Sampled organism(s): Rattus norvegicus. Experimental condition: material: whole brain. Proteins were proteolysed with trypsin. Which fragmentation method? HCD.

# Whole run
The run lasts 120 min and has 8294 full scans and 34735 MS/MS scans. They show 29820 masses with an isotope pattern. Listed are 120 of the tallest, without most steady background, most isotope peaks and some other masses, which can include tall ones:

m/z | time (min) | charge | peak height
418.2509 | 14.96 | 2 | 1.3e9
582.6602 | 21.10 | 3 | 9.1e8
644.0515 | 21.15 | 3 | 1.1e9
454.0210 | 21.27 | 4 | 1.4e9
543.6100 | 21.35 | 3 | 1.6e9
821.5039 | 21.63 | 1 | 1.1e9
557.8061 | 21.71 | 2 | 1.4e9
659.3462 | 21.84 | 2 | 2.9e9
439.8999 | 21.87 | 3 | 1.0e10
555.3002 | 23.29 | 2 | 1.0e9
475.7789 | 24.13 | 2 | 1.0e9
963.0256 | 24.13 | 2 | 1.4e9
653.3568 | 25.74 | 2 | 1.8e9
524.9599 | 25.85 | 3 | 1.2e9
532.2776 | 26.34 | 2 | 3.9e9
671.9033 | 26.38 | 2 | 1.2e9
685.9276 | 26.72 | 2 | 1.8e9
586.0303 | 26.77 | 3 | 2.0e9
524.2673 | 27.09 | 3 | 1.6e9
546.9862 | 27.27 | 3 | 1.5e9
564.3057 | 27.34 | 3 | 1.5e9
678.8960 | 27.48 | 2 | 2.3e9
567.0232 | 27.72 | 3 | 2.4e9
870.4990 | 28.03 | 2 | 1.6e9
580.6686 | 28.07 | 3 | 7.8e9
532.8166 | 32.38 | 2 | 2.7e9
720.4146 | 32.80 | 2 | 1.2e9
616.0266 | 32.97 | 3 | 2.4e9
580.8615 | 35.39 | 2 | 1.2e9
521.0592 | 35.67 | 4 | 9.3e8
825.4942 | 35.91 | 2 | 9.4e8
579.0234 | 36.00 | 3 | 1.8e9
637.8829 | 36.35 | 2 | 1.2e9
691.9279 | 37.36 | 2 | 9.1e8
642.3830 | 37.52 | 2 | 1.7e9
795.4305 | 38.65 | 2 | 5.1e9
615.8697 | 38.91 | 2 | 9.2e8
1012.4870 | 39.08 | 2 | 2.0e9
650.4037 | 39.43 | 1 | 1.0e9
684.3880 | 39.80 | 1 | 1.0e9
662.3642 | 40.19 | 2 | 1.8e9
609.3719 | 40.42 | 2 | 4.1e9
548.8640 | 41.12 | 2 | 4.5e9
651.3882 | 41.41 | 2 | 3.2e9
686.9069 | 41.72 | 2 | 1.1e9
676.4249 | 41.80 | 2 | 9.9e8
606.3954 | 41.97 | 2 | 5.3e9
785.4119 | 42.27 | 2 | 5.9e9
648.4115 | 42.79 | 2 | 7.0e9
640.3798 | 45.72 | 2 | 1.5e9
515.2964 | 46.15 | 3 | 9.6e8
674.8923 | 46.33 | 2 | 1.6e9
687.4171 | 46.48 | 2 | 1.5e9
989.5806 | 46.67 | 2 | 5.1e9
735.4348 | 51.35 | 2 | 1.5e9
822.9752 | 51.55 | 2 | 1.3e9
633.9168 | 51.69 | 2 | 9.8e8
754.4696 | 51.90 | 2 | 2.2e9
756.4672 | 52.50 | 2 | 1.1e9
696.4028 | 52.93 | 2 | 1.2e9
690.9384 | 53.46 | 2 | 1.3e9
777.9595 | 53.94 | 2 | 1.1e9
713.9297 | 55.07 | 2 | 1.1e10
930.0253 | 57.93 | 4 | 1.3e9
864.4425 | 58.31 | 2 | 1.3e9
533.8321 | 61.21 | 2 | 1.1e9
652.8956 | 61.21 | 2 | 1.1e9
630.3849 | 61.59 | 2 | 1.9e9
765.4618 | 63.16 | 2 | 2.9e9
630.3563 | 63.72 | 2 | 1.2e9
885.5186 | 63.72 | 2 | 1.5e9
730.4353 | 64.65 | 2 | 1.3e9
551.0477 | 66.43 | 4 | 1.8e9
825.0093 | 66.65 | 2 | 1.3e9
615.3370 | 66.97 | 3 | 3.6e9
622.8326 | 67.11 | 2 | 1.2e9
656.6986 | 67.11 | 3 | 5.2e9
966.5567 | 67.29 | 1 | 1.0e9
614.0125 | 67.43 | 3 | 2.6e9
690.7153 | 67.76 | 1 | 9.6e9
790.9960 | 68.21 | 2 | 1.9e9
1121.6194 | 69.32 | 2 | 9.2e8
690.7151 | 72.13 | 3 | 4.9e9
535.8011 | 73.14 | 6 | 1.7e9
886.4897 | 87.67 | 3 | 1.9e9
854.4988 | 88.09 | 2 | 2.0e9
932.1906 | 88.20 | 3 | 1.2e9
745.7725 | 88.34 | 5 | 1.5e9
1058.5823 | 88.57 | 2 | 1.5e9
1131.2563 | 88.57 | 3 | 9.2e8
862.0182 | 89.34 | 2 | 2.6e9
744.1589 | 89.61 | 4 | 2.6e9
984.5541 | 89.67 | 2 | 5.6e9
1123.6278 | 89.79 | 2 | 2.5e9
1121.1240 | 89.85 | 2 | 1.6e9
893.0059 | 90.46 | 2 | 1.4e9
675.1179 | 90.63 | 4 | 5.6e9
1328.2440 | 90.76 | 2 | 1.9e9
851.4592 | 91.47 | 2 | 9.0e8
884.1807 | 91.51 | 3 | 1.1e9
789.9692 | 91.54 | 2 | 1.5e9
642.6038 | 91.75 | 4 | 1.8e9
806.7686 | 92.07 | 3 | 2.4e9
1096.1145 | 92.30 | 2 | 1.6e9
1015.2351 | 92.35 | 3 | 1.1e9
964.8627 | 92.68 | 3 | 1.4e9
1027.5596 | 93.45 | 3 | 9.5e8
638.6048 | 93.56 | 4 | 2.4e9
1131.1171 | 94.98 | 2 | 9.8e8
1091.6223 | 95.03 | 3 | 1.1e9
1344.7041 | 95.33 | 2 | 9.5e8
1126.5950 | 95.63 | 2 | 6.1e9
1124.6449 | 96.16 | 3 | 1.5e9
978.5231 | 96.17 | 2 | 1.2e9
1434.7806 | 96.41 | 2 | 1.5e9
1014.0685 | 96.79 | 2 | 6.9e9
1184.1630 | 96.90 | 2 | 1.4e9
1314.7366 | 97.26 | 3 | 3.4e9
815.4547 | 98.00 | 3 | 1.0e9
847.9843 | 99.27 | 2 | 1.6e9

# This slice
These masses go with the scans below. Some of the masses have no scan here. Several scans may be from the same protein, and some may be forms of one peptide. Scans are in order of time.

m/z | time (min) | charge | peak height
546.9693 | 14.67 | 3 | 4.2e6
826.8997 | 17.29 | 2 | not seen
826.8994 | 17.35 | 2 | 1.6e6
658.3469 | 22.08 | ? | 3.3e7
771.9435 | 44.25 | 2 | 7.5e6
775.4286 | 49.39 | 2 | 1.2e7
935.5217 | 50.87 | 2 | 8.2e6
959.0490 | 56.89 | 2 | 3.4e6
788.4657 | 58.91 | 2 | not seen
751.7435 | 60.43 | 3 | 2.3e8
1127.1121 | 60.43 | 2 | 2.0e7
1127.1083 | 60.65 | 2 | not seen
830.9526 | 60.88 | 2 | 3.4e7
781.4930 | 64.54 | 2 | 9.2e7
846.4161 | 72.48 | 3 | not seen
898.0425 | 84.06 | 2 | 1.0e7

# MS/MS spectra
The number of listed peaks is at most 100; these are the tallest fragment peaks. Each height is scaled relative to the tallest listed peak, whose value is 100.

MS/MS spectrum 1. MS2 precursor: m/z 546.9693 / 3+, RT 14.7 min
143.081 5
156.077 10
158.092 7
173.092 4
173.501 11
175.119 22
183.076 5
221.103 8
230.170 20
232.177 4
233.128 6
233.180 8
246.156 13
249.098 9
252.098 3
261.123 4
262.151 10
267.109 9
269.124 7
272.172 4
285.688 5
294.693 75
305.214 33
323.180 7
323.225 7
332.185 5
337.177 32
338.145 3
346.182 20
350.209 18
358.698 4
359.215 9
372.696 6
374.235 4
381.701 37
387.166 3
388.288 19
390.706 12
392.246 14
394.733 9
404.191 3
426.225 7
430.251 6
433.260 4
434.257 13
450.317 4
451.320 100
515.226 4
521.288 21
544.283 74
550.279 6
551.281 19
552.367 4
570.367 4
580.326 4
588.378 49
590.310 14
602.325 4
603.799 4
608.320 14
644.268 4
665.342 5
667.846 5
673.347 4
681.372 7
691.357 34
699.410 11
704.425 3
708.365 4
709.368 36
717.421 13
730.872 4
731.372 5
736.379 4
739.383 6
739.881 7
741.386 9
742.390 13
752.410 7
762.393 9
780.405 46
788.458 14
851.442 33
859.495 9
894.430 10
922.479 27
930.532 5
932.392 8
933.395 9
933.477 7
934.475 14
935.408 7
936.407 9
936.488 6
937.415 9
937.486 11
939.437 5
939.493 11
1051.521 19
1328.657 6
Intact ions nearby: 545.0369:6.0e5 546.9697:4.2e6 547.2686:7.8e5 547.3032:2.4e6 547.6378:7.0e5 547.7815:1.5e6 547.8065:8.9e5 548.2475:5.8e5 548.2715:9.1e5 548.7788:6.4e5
Candidate: (tmtpro)-SESTAAAEHK(tmtpro) - near certain
Fragment ions:
m/z 143.081: AA internal
m/z 173.092: TA internal
m/z 249.098: EH-18 internal
m/z 267.109: EH internal
m/z 294.693: y2^2
m/z 305.214: whole tag
m/z 338.145: AEH internal
m/z 350.209: y3-18^2
m/z 359.215: y3^2
m/z 392.246: b1
m/z 394.733: y4^2
m/z 430.251: y5^2
m/z 451.320: y1
m/z 521.288: b2
m/z 570.367: y2-18
m/z 580.326: a3
m/z 588.378: y2
m/z 590.310: b3-18
m/z 608.320: b3
m/z 681.372: a4
m/z 691.357: b4-18
m/z 699.410: y3-18
m/z 709.368: b4
m/z 717.421: y3
m/z 752.410: a5
m/z 762.393: b5-18
m/z 780.405: b5
m/z 788.458: y4
m/z 851.442: b6
m/z 859.495: y5
m/z 922.479: b7
m/z 930.532: y6
m/z 1051.521: b8

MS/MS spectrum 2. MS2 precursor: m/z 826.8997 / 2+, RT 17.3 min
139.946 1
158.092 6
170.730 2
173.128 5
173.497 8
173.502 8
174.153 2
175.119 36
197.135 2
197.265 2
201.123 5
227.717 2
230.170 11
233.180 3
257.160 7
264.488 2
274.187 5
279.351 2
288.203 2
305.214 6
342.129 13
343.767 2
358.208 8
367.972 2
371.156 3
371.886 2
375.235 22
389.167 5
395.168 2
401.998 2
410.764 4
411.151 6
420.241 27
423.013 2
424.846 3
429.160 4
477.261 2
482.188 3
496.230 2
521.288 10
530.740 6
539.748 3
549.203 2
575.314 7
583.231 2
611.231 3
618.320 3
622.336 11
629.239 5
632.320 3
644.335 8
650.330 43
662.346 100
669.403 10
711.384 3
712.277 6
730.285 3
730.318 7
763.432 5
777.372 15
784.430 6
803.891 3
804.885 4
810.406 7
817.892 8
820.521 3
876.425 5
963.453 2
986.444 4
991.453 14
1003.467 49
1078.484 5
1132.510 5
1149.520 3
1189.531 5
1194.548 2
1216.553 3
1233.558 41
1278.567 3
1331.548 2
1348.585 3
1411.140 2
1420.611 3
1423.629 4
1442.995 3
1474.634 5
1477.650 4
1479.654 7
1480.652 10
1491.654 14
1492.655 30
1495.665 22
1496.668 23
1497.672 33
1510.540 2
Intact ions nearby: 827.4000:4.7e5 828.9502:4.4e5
Candidate: (tmtpro)-DTEPEDSAETVR - near certain
Fragment ions:
m/z 158.092: y1-17
m/z 173.128: TV-28 internal
m/z 175.119: y1
m/z 201.123: TV internal
m/z 257.160: y2-17
m/z 274.187: y2
m/z 305.214: whole tag
m/z 342.129: PED internal
m/z 358.208: y3-17
m/z 375.235: y3
m/z 389.167: SAET internal
m/z 420.241: b1
m/z 429.160: PEDS internal
m/z 521.288: b2
m/z 575.314: y5
m/z 622.336: a3
m/z 629.239: PEDSAE internal
m/z 632.320: b3-18
m/z 644.335: y6-18
m/z 650.330: b3
m/z 662.346: y6
m/z 777.372: y7
m/z 817.892: p-18^2
m/z 876.425: b5
m/z 963.453: a6
m/z 986.444: y9-17
m/z 991.453: b6
m/z 1003.467: y9
m/z 1078.484: b7
m/z 1132.510: y10
m/z 1149.520: b8
m/z 1233.558: y11
m/z 1278.567: b9

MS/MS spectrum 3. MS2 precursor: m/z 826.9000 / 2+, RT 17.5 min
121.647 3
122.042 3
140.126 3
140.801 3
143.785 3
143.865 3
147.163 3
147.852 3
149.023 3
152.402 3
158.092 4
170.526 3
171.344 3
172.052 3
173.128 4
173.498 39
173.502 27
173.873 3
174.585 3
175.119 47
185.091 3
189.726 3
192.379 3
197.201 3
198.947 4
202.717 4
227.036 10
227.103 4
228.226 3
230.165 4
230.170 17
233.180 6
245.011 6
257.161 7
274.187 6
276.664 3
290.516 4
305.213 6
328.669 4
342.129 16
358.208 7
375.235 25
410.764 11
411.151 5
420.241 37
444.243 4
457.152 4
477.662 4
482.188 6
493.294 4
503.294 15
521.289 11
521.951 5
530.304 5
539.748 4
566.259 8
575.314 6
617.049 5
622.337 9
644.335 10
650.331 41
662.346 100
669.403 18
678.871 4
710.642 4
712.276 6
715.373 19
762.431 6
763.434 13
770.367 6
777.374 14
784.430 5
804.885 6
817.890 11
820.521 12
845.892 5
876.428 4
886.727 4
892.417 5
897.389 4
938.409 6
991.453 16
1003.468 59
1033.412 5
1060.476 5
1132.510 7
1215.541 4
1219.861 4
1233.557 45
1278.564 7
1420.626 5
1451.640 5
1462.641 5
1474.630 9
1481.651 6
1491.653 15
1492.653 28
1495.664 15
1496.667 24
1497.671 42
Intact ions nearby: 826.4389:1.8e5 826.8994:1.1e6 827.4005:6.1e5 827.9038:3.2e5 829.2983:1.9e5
The same precursor as scan 2 and at about the same time. The peaks in common include that scan's y2, y3, y5, y6, y7, y9, y10 and y11.
Candidate: (tmtpro)-DTEPEDSAETVR - near certain
Fragment ions:
m/z 158.092: y1-17
m/z 175.119: y1
m/z 227.103: EP internal
m/z 257.161: y2-17
m/z 274.187: y2
m/z 305.213: whole tag
m/z 342.129: PED internal
m/z 358.208: y3-17
m/z 375.235: y3
m/z 420.241: b1
m/z 493.294: a2
m/z 521.289: b2
m/z 575.314: y5
m/z 622.337: a3
m/z 644.335: y6-18
m/z 650.331: b3
m/z 662.346: y6
m/z 777.374: y7
m/z 817.890: p-18^2
m/z 876.428: b5
m/z 991.453: b6
m/z 1003.468: y9
m/z 1060.476: b7-18
m/z 1132.510: y10
m/z 1215.541: y11-18
m/z 1233.557: y11
m/z 1278.564: b9

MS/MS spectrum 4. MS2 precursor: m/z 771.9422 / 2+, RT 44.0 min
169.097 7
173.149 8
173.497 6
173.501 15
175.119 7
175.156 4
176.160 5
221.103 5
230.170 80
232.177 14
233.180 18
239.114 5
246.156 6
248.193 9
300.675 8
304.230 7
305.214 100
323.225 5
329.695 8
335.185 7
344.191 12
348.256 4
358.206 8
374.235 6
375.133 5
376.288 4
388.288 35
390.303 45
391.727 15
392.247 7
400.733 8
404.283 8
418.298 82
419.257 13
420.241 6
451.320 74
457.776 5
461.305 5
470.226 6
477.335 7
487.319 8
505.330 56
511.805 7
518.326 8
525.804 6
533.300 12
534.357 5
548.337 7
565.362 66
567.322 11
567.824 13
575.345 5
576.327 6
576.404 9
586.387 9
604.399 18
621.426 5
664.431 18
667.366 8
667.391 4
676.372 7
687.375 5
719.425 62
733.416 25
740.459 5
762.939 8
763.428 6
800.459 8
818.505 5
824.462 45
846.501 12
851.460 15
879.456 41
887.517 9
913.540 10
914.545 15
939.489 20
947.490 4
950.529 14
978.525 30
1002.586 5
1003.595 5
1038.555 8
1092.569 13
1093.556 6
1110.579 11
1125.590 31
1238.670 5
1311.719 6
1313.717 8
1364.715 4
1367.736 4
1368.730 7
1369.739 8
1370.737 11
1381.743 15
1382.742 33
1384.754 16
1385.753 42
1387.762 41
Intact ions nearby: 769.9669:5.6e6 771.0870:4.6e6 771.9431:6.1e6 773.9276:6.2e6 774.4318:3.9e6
Candidate: (tmtpro)-LSVDC(cam)VNK(tmtpro) - near certain
Fragment ions:
m/z 305.214: whole tag
m/z 375.133: VDC(cam) internal
m/z 390.303: a1
m/z 418.298: b1
m/z 451.320: y1
m/z 477.335: a2
m/z 487.319: b2-18
m/z 505.330: b2
m/z 548.337: y2-17
m/z 565.362: y2
m/z 576.404: a3
m/z 586.387: b3-18
m/z 604.399: b3
m/z 664.431: y3
m/z 719.425: b4
m/z 762.939: p-18^2
m/z 763.428: p-17^2
m/z 824.462: y4
m/z 851.460: a5
m/z 879.456: b5
m/z 939.489: y5
m/z 950.529: a6
m/z 978.525: b6
m/z 1038.555: y6
m/z 1092.569: b7
m/z 1125.590: y7

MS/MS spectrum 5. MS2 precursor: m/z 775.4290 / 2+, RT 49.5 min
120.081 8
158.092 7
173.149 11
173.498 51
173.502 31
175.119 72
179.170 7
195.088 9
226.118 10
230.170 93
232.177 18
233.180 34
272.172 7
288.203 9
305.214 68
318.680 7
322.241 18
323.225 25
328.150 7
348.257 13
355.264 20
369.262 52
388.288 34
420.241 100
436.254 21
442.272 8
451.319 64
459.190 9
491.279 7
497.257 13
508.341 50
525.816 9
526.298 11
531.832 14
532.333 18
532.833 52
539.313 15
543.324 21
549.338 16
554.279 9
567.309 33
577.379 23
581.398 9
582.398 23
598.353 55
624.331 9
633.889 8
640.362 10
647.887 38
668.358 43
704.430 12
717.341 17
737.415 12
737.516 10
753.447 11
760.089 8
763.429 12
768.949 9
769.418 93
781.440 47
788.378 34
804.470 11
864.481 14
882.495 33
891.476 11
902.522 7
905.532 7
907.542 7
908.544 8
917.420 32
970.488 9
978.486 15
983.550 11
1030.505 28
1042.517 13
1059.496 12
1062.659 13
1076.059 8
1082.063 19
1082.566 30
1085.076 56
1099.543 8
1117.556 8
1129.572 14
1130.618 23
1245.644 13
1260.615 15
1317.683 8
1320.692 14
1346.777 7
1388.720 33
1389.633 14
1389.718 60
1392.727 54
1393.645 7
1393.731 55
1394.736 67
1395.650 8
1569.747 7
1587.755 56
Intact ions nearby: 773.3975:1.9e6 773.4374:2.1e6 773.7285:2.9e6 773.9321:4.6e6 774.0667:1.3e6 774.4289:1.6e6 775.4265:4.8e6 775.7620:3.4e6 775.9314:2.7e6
Candidate: (tmtpro)-DFTITC(cam)GK(tmtpro) - near certain
Fragment ions:
m/z 120.081: Imm-F
m/z 305.214: whole tag
m/z 420.241: b1
m/z 451.319: y1
m/z 508.341: y2
m/z 539.313: a2
m/z 567.309: b2
m/z 640.362: a3
m/z 668.358: b3
m/z 753.447: a4
m/z 763.429: b4-18
m/z 769.418: y4
m/z 781.440: b4
m/z 864.481: b5-18
m/z 882.495: b5
m/z 983.550: y6
m/z 1042.517: b6
m/z 1099.543: b7
m/z 1130.618: y7

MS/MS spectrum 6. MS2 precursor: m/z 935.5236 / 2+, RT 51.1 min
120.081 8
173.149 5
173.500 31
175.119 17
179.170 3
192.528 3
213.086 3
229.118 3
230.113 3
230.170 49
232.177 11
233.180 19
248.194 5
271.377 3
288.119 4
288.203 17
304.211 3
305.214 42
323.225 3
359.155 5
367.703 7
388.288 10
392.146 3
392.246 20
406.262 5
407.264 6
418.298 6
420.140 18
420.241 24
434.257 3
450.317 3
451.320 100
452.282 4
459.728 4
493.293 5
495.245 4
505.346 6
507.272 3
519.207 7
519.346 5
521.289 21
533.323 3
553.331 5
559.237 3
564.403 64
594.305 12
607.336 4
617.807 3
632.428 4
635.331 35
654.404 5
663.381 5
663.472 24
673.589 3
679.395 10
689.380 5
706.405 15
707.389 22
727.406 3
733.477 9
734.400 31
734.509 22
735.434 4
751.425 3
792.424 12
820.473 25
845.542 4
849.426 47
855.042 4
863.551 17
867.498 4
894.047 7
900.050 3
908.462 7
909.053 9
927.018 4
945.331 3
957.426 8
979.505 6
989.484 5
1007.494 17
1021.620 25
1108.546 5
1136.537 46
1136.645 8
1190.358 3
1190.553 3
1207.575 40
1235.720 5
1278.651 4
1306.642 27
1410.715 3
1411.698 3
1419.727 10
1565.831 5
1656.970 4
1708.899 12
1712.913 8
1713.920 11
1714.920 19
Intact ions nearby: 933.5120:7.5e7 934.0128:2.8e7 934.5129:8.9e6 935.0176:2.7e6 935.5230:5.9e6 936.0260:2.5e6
Candidate: (tmtpro)-SENVDSAEAVLK(tmtpro) - near certain
Fragment ions:
m/z 288.119: SAE internal
m/z 305.214: whole tag
m/z 359.155: SAEA internal
m/z 392.246: b1
m/z 451.320: y1
m/z 493.293: a2
m/z 521.289: b2
m/z 564.403: y2
m/z 607.336: a3
m/z 635.331: b3
m/z 663.472: y3
m/z 706.405: a4
m/z 734.400: b4
m/z 734.509: y4
m/z 845.542: y5-18
m/z 849.426: b5
m/z 863.551: y5
m/z 927.018: p-17^2
m/z 979.505: a7
m/z 989.484: b7-18
m/z 1007.494: b7
m/z 1021.620: y7
m/z 1108.546: a8
m/z 1136.537: b8
m/z 1136.645: y8
m/z 1190.553: b9-17
m/z 1207.575: b9
m/z 1235.720: y9
m/z 1278.651: a10
m/z 1306.642: b10
m/z 1419.727: b11

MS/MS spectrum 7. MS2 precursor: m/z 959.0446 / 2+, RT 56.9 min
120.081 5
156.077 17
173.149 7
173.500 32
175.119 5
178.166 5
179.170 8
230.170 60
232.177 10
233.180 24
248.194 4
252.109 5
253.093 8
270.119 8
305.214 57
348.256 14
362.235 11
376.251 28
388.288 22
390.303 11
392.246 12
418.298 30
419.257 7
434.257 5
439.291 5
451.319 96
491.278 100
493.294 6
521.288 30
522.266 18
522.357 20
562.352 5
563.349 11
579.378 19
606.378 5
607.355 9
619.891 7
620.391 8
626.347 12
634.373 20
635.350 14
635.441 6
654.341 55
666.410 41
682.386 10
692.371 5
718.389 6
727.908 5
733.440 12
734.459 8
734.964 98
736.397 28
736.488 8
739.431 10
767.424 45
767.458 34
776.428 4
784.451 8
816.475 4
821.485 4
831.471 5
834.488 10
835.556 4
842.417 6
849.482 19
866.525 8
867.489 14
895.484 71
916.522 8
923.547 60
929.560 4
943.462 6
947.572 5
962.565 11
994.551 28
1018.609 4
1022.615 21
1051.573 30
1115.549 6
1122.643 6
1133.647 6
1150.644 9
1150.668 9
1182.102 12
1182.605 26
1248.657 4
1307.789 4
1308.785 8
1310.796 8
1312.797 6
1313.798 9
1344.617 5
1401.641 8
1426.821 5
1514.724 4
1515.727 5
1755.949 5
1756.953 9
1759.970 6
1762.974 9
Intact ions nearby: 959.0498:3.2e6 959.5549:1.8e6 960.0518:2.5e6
Candidate: (tmtpro)-ADYLQVGVTSQK(tmtpro) - very likely
Fragment ions:
m/z 305.214: whole tag
m/z 348.256: a1
m/z 376.251: b1
m/z 451.319: y1
m/z 491.278: b2
m/z 562.352: y2-17
m/z 579.378: y2
m/z 626.347: a3
m/z 654.341: b3
m/z 666.410: y3
m/z 739.431: a4
m/z 767.424: b4
m/z 767.458: y4
m/z 866.525: y5
m/z 867.489: a5
m/z 895.484: b5
m/z 923.547: y6
m/z 994.551: b6
m/z 1022.615: y7
m/z 1051.573: b7
m/z 1122.643: a8
m/z 1133.647: y8-17
m/z 1150.644: b8
m/z 1150.668: y8
m/z 1426.821: y10

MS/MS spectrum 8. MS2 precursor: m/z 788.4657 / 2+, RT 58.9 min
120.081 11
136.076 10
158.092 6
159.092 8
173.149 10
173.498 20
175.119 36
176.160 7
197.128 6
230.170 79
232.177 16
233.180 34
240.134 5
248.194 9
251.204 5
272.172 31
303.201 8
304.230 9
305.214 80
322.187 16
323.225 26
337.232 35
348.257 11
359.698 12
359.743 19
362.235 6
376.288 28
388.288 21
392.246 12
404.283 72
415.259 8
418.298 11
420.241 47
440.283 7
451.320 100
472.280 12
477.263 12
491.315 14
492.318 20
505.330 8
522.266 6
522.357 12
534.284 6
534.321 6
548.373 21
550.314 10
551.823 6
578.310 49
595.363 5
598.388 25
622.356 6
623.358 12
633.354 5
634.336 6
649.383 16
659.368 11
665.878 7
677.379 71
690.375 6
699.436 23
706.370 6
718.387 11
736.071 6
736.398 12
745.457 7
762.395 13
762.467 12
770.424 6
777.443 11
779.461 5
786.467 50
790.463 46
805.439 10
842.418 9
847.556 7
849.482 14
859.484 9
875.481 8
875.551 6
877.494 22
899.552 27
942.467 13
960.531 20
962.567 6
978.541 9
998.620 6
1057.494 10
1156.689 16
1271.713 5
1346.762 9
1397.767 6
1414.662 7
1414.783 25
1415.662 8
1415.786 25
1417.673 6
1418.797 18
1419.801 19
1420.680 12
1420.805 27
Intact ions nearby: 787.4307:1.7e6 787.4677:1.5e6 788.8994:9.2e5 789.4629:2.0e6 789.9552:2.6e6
Candidate: (tmtpro)-DGTVISTFK(tmtpro) - near certain
Fragment ions:
m/z 120.081: Imm-F
m/z 305.214: whole tag
m/z 392.246: a1
m/z 420.241: b1
m/z 451.320: y1
m/z 477.263: b2
m/z 550.314: a3
m/z 578.310: b3
m/z 598.388: y2
m/z 649.383: a4
m/z 659.368: b4-18
m/z 677.379: b4
m/z 699.436: y3
m/z 762.467: a5
m/z 779.461: p-18^2
m/z 786.467: y4
m/z 790.463: b5
m/z 859.484: b6-18
m/z 877.494: b6
m/z 899.552: y5
m/z 960.531: b7-18
m/z 978.541: b7
m/z 998.620: y6
m/z 1156.689: y8

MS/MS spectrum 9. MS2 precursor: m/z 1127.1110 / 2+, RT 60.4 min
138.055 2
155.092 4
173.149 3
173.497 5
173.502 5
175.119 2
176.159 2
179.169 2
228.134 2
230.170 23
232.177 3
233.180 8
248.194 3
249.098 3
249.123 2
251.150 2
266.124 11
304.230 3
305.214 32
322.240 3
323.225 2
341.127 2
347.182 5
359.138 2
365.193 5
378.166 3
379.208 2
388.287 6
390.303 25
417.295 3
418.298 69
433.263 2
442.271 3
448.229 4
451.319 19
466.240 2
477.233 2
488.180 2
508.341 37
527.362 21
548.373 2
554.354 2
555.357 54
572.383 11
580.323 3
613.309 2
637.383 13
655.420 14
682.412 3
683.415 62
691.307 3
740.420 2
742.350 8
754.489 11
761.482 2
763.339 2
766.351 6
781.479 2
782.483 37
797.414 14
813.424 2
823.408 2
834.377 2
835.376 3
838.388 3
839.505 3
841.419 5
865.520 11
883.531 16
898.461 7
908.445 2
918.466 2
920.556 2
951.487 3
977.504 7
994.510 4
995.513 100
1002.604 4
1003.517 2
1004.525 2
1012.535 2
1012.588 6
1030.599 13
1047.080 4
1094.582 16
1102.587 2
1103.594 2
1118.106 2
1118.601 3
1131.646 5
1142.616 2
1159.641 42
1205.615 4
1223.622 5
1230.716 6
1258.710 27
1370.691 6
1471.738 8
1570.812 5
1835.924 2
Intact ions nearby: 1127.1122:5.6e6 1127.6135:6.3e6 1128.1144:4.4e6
Candidate: (tmtpro)-LHQVTFEVPTC(cam)EGK(tmtpro) - near certain
Fragment ions:
m/z 228.134: QV internal
m/z 249.123: TF internal
m/z 266.124: HQ internal
m/z 305.214: whole tag
m/z 341.127: PTC(cam)-18 internal
m/z 359.138: PTC(cam) internal
m/z 365.193: HQV internal
m/z 378.166: TFE internal
m/z 390.303: a1
m/z 418.298: b1
m/z 451.319: y1
m/z 466.240: HQVT internal
m/z 477.233: VTFE internal
m/z 488.180: PTC(cam)E internal
m/z 508.341: y2
m/z 527.362: a2
m/z 555.357: b2
m/z 580.323: b7^2
m/z 637.383: y3
m/z 655.420: a3
m/z 683.415: b3
m/z 754.489: a4
m/z 782.483: b4
m/z 797.414: y4
m/z 841.419: y12-17^2
m/z 865.520: b5-18
m/z 883.531: b5
m/z 898.461: y5
m/z 918.466: y13^2
m/z 977.504: y6-18
m/z 995.513: y6
m/z 1002.604: a6
m/z 1012.588: b6-18
m/z 1030.599: b6
m/z 1094.582: y7
m/z 1118.106: p-18^2
m/z 1118.601: p-17^2
m/z 1131.646: a7
m/z 1142.616: b7-17
m/z 1159.641: b7
m/z 1205.615: y8-18
m/z 1223.622: y8
m/z 1230.716: a8
m/z 1258.710: b8
m/z 1370.691: y9
m/z 1471.738: y10
m/z 1570.812: y11
m/z 1835.924: y13

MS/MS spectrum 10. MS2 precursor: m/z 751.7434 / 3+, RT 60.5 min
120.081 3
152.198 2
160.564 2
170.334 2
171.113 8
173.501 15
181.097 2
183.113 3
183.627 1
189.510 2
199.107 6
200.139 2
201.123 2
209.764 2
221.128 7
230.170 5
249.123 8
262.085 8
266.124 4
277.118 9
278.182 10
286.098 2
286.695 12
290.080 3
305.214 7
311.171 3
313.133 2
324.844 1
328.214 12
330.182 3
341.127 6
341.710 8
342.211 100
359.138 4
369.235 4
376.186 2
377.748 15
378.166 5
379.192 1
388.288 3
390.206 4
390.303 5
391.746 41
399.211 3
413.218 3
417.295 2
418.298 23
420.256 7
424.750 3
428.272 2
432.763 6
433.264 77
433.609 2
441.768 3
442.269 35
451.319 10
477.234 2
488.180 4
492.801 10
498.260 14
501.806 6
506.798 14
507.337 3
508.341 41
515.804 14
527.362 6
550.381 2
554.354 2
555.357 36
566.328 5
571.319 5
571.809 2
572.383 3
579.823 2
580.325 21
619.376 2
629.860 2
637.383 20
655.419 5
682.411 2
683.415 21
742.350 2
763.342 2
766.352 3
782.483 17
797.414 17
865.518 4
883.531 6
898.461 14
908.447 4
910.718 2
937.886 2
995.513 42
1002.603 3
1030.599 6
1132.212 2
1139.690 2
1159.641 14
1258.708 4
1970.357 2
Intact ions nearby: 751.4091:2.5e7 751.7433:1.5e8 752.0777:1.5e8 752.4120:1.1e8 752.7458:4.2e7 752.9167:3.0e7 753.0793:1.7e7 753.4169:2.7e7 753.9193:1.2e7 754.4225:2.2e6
The same neutral mass as scan 9, at another charge and at about the same time. Recurring here: scan 9's b7^2, b8, y1, y2, y3, y4, y5 and y6.
Candidate: (tmtpro)-LHQVTFEVPTC(cam)EGK(tmtpro) - near certain
Fragment ions:
m/z 120.081: Imm-F
m/z 171.113: PT-28 internal
m/z 181.097: PT-18 internal
m/z 183.113: VT-18 internal
m/z 199.107: PT internal
m/z 201.123: VT internal
m/z 221.128: TF-28 internal
m/z 249.123: TF internal
m/z 262.085: TC(cam) internal
m/z 266.124: HQ internal
m/z 277.118: FE internal
m/z 278.182: b2^2
m/z 290.080: C(cam)E internal
m/z 305.214: whole tag
m/z 341.127: PTC(cam)-18 internal
m/z 342.211: b3^2
m/z 359.138: PTC(cam) internal
m/z 376.186: FEV internal
m/z 378.166: TFE internal
m/z 390.206: y4-18^2
m/z 390.303: a1
m/z 391.746: b4^2
m/z 399.211: y4^2
m/z 418.298: b1
m/z 433.264: b5-18^2
m/z 442.269: b5^2
m/z 451.319: y1
m/z 477.234: VTFE internal
m/z 488.180: PTC(cam)E internal
m/z 498.260: y6^2
m/z 506.798: b6-18^2
m/z 508.341: y2
m/z 515.804: b6^2
m/z 527.362: a2
m/z 555.357: b2
m/z 571.319: b7-18^2
m/z 571.809: b7-17^2
m/z 580.325: b7^2
m/z 619.376: y3-18
m/z 629.860: b8^2
m/z 637.383: y3
m/z 655.419: a3
m/z 683.415: b3
m/z 782.483: b4
m/z 797.414: y4
m/z 865.518: b5-18
m/z 883.531: b5
m/z 898.461: y5
m/z 995.513: y6
m/z 1002.603: a6
m/z 1030.599: b6
m/z 1159.641: b7
m/z 1258.708: b8

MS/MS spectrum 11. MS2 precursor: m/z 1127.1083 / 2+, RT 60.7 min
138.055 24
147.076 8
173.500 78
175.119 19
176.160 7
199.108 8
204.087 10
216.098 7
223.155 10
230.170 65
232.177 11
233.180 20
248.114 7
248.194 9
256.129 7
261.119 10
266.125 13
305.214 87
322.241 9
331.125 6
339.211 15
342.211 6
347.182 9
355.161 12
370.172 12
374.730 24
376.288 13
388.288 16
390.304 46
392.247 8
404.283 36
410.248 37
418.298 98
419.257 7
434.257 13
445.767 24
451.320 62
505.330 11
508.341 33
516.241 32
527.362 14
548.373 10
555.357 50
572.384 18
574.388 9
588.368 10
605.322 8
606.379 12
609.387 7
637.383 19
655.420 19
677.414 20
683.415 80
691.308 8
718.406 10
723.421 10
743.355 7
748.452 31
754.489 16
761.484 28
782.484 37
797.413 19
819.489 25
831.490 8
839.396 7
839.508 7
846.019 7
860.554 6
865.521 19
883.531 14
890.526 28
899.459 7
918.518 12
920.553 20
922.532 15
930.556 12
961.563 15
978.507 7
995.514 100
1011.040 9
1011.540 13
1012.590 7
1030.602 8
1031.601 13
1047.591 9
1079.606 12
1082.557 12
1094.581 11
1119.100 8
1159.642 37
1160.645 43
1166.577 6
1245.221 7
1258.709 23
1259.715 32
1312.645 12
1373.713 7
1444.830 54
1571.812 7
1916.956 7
Same precursor as scan 9 and at about the same time. The peaks in common include that scan's b7, b8, y1, y2, y3, y4, y6 and y7.
Candidate: (tmtpro)-LHQVTFEVPTC(cam)EGK(tmtpro) - near certain
Fragment ions:
m/z 305.214: whole tag
m/z 390.304: a1
m/z 418.298: b1
m/z 451.320: y1
m/z 508.341: y2
m/z 527.362: a2
m/z 555.357: b2
m/z 637.383: y3
m/z 655.420: a3
m/z 683.415: b3
m/z 754.489: a4
m/z 782.484: b4
m/z 797.413: y4
m/z 865.521: b5-18
m/z 883.531: b5
m/z 995.514: y6
m/z 1012.590: b6-18
m/z 1030.602: b6
m/z 1094.581: y7
m/z 1159.642: b7
m/z 1160.645: b7 isotope
m/z 1258.709: b8
m/z 1259.715: b8 isotope

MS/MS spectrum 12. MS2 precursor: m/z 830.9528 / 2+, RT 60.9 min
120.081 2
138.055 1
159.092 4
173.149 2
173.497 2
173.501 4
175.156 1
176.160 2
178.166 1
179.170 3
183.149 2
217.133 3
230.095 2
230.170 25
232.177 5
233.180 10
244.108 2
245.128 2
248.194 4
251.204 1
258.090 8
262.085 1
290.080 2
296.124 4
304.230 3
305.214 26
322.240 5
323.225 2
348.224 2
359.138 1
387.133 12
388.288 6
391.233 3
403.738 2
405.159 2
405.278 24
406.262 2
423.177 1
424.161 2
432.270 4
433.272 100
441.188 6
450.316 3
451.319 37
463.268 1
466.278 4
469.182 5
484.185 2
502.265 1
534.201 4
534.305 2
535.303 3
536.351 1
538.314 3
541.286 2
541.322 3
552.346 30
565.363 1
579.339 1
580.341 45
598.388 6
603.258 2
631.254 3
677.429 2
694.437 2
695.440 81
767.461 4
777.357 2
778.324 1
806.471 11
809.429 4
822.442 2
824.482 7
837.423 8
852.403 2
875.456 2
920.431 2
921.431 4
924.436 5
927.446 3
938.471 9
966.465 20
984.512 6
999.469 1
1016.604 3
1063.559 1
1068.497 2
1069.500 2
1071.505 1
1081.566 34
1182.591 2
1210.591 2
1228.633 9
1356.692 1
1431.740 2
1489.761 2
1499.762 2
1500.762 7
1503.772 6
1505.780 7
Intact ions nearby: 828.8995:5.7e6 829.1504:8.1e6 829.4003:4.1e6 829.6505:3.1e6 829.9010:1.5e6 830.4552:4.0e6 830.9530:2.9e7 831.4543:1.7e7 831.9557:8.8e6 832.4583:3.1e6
Candidate: (tmtpro)-QFPC(cam)EPFK(tmtpro) - near certain
Fragment ions:
m/z 120.081: Imm-F
m/z 217.133: FP-28 internal
m/z 230.095: PC(cam)-28 internal
m/z 245.128: FP internal
m/z 258.090: PC(cam) internal
m/z 262.085: C(cam)E-28 internal
m/z 290.080: C(cam)E internal
m/z 305.214: whole tag
m/z 387.133: PC(cam)E internal
m/z 403.738: y4-18^2
m/z 405.159: FPC(cam) internal
m/z 405.278: a1
m/z 433.272: b1
m/z 451.319: y1
m/z 484.185: PC(cam)EP internal
m/z 534.201: FPC(cam)E internal
m/z 541.286: y6^2
m/z 552.346: a2
m/z 580.341: b2
m/z 598.388: y2
m/z 631.254: PC(cam)EPF internal
m/z 677.429: y3-18
m/z 695.440: y3
m/z 806.471: y4-18
m/z 809.429: a4
m/z 822.442: p-17^2
m/z 824.482: y4
m/z 837.423: b4
m/z 938.471: a5
m/z 966.465: b5
m/z 984.512: y5
m/z 1063.559: y6-18
m/z 1081.566: y6
m/z 1182.591: a7
m/z 1210.591: b7
m/z 1228.633: y7

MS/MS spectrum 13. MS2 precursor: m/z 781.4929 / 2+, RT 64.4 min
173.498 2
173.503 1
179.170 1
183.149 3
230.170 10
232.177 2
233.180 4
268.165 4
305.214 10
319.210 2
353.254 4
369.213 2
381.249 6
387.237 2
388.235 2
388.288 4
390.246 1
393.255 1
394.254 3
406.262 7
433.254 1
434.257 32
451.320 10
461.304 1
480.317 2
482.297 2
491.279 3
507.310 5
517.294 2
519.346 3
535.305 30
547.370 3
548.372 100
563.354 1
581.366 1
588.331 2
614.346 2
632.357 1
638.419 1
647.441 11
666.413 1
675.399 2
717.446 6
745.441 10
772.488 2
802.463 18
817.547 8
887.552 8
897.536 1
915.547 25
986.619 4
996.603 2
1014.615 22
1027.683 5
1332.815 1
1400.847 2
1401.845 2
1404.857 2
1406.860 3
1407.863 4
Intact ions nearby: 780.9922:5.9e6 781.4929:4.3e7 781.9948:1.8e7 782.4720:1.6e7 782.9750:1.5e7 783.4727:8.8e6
Candidate: (tmtpro)-ETPIGLVPK(tmtpro) - near certain
Fragment ions:
m/z 268.165: PIG internal
m/z 305.214: whole tag
m/z 369.213: TPIG internal
m/z 381.249: PIGL internal
m/z 406.262: a1
m/z 434.257: b1
m/z 451.320: y1
m/z 480.317: PIGLV internal
m/z 507.310: a2
m/z 517.294: b2-18
m/z 535.305: b2
m/z 548.372: y2
m/z 614.346: b3-18
m/z 632.357: b3
m/z 647.441: y3
m/z 717.446: a4
m/z 745.441: b4
m/z 772.488: p-18^2
m/z 802.463: b5
m/z 817.547: y5
m/z 887.552: a6
m/z 897.536: b6-18
m/z 915.547: b6
m/z 986.619: a7
m/z 996.603: b7-18
m/z 1014.615: b7
m/z 1027.683: y7

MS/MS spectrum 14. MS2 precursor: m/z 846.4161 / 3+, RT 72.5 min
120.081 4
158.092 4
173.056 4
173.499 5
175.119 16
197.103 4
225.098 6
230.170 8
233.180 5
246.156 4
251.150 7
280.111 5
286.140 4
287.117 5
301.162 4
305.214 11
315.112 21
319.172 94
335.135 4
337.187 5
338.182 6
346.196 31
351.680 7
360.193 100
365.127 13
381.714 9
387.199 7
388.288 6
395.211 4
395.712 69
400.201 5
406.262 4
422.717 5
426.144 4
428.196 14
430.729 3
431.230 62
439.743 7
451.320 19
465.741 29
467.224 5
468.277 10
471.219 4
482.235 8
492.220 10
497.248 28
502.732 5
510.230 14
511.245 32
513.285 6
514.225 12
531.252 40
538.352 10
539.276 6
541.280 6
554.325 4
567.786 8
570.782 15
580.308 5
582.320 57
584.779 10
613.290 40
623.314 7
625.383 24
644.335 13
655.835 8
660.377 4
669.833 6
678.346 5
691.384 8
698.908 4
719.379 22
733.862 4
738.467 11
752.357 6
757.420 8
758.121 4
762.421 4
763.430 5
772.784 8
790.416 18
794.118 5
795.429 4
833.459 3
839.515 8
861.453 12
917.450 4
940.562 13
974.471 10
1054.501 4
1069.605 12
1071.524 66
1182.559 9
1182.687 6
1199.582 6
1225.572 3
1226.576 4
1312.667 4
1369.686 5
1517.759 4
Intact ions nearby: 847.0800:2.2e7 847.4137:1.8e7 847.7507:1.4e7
Candidate: (tmtpro)-YNHAAC(cam)FGLQPGC(cam)LLPDGSR - near certain
Fragment ions:
m/z 120.081: Imm-F
m/z 158.092: y1-17
m/z 173.056: DG internal
m/z 175.119: y1
m/z 301.162: y3-18
m/z 305.214: whole tag
m/z 315.112: PGC(cam) internal
m/z 319.172: y3
m/z 351.680: b3-17^2
m/z 360.193: b3^2
m/z 365.127: C(cam)FG internal
m/z 387.199: b4-17^2
m/z 395.712: b4^2
m/z 422.717: b5-17^2
m/z 428.196: PGC(cam)L internal
m/z 431.230: b5^2
m/z 468.277: b1
m/z 502.732: b6-17^2
m/z 511.245: b6^2
m/z 514.225: y5-17
m/z 531.252: y5
m/z 541.280: PGC(cam)LL internal
m/z 554.325: a2
m/z 582.320: b2
m/z 584.779: b7^2
m/z 613.290: b8^2
m/z 644.335: y6
m/z 669.833: b9^2
m/z 691.384: a3
m/z 719.379: b3
m/z 733.862: b10^2
m/z 757.420: y7
m/z 762.421: a4
m/z 790.416: b4
m/z 833.459: a5
m/z 861.453: b5
m/z 917.450: y8
m/z 974.471: y9
m/z 1054.501: y10-17
m/z 1071.524: y10
m/z 1182.559: y11-17
m/z 1199.582: y11
m/z 1225.572: b8
m/z 1226.576: b8 isotope
m/z 1312.667: y12
m/z 1369.686: y13

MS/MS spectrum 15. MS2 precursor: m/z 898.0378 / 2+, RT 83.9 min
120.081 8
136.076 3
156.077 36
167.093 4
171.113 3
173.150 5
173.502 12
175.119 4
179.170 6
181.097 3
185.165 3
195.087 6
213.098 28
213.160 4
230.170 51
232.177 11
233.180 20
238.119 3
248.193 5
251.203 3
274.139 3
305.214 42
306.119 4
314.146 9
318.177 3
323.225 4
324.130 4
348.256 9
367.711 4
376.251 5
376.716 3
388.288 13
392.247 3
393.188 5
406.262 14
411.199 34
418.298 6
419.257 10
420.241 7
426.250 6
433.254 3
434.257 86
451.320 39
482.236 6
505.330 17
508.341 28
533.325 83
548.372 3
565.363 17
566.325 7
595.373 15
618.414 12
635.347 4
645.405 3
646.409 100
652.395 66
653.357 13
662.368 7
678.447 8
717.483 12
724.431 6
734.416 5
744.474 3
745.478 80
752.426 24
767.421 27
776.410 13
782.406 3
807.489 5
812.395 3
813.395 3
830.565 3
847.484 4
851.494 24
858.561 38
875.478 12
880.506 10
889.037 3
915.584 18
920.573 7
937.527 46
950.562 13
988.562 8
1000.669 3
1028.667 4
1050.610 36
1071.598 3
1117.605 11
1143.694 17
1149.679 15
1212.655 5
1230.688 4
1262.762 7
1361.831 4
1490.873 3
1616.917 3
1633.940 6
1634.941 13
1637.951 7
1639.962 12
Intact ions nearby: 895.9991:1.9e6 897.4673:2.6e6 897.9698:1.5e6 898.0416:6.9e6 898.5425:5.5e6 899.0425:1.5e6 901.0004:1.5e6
Candidate: (tmtpro)-EVLVLGLDGSGK(tmtpro) - very likely
Fragment ions:
m/z 171.113: LG internal
m/z 185.165: VL-28 internal
m/z 213.160: VL internal
m/z 305.214: whole tag
m/z 406.262: a1
m/z 434.257: b1
m/z 451.320: y1
m/z 505.330: a2
m/z 508.341: y2
m/z 533.325: b2
m/z 595.373: y3
m/z 618.414: a3
m/z 646.409: b3
m/z 652.395: y4
m/z 717.483: a4
m/z 745.478: b4
m/z 767.421: y5
m/z 830.565: a5
m/z 858.561: b5
m/z 880.506: y6
m/z 889.037: p-18^2
m/z 915.584: b6
m/z 937.527: y7
m/z 1000.669: a7
m/z 1028.667: b7
m/z 1050.610: y8
m/z 1143.694: b8
m/z 1149.679: y9
m/z 1262.762: y10
m/z 1361.831: y11

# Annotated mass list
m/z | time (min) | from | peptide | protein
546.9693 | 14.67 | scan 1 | (tmtpro)-SESTAAAEHK(tmtpro) | Pck2
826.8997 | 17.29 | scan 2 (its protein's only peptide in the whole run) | (tmtpro)-DTEPEDSAETVR | Cntn5 (rests on one peptide)
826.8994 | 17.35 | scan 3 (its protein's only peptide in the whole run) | (tmtpro)-DTEPEDSAETVR | Cntn5 (rests on one peptide)
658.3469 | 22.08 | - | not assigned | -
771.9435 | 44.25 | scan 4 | (tmtpro)-LSVDC(cam)VNK(tmtpro) | Synpr
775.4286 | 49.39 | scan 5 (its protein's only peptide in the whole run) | (tmtpro)-DFTITC(cam)GK(tmtpro) | Zfyve9 (rests on one peptide)
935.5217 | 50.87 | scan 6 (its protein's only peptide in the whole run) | (tmtpro)-SENVDSAEAVLK(tmtpro) | Cntnap4 (rests on one peptide)
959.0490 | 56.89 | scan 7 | (tmtpro)-ADYLQVGVTSQK(tmtpro) | Bbs7
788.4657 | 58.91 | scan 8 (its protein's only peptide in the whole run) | (tmtpro)-DGTVISTFK(tmtpro) | Hdac5 (rests on one peptide)
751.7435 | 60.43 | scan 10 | (tmtpro)-LHQVTFEVPTC(cam)EGK(tmtpro) | Synpr
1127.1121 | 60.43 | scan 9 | (tmtpro)-LHQVTFEVPTC(cam)EGK(tmtpro) | Synpr
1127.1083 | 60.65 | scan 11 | (tmtpro)-LHQVTFEVPTC(cam)EGK(tmtpro) | Synpr
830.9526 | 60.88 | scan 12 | (tmtpro)-QFPC(cam)EPFK(tmtpro) | Dars1
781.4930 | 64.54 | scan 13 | (tmtpro)-ETPIGLVPK(tmtpro) | Pck2
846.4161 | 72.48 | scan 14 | (tmtpro)-YNHAAC(cam)FGLQPGC(cam)LLPDGSR | Nln
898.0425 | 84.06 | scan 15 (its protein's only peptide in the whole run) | (tmtpro)-EVLVLGLDGSGK(tmtpro) | Arl10 (rests on one peptide)

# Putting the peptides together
- Scans 1 and 13: 2 peptides of Phosphoenolpyruvate carboxykinase [GTP], mitochondrial (Pck2, F1LQJ7). These scans cover residues 507-516 and 597-605 of its 667 residues.
- Scans 4, 9, 10 and 11: 2 peptides of Synaptoporin (Synpr, P22831). These scans cover residues 27-34 and 51-64 of its 265 residues.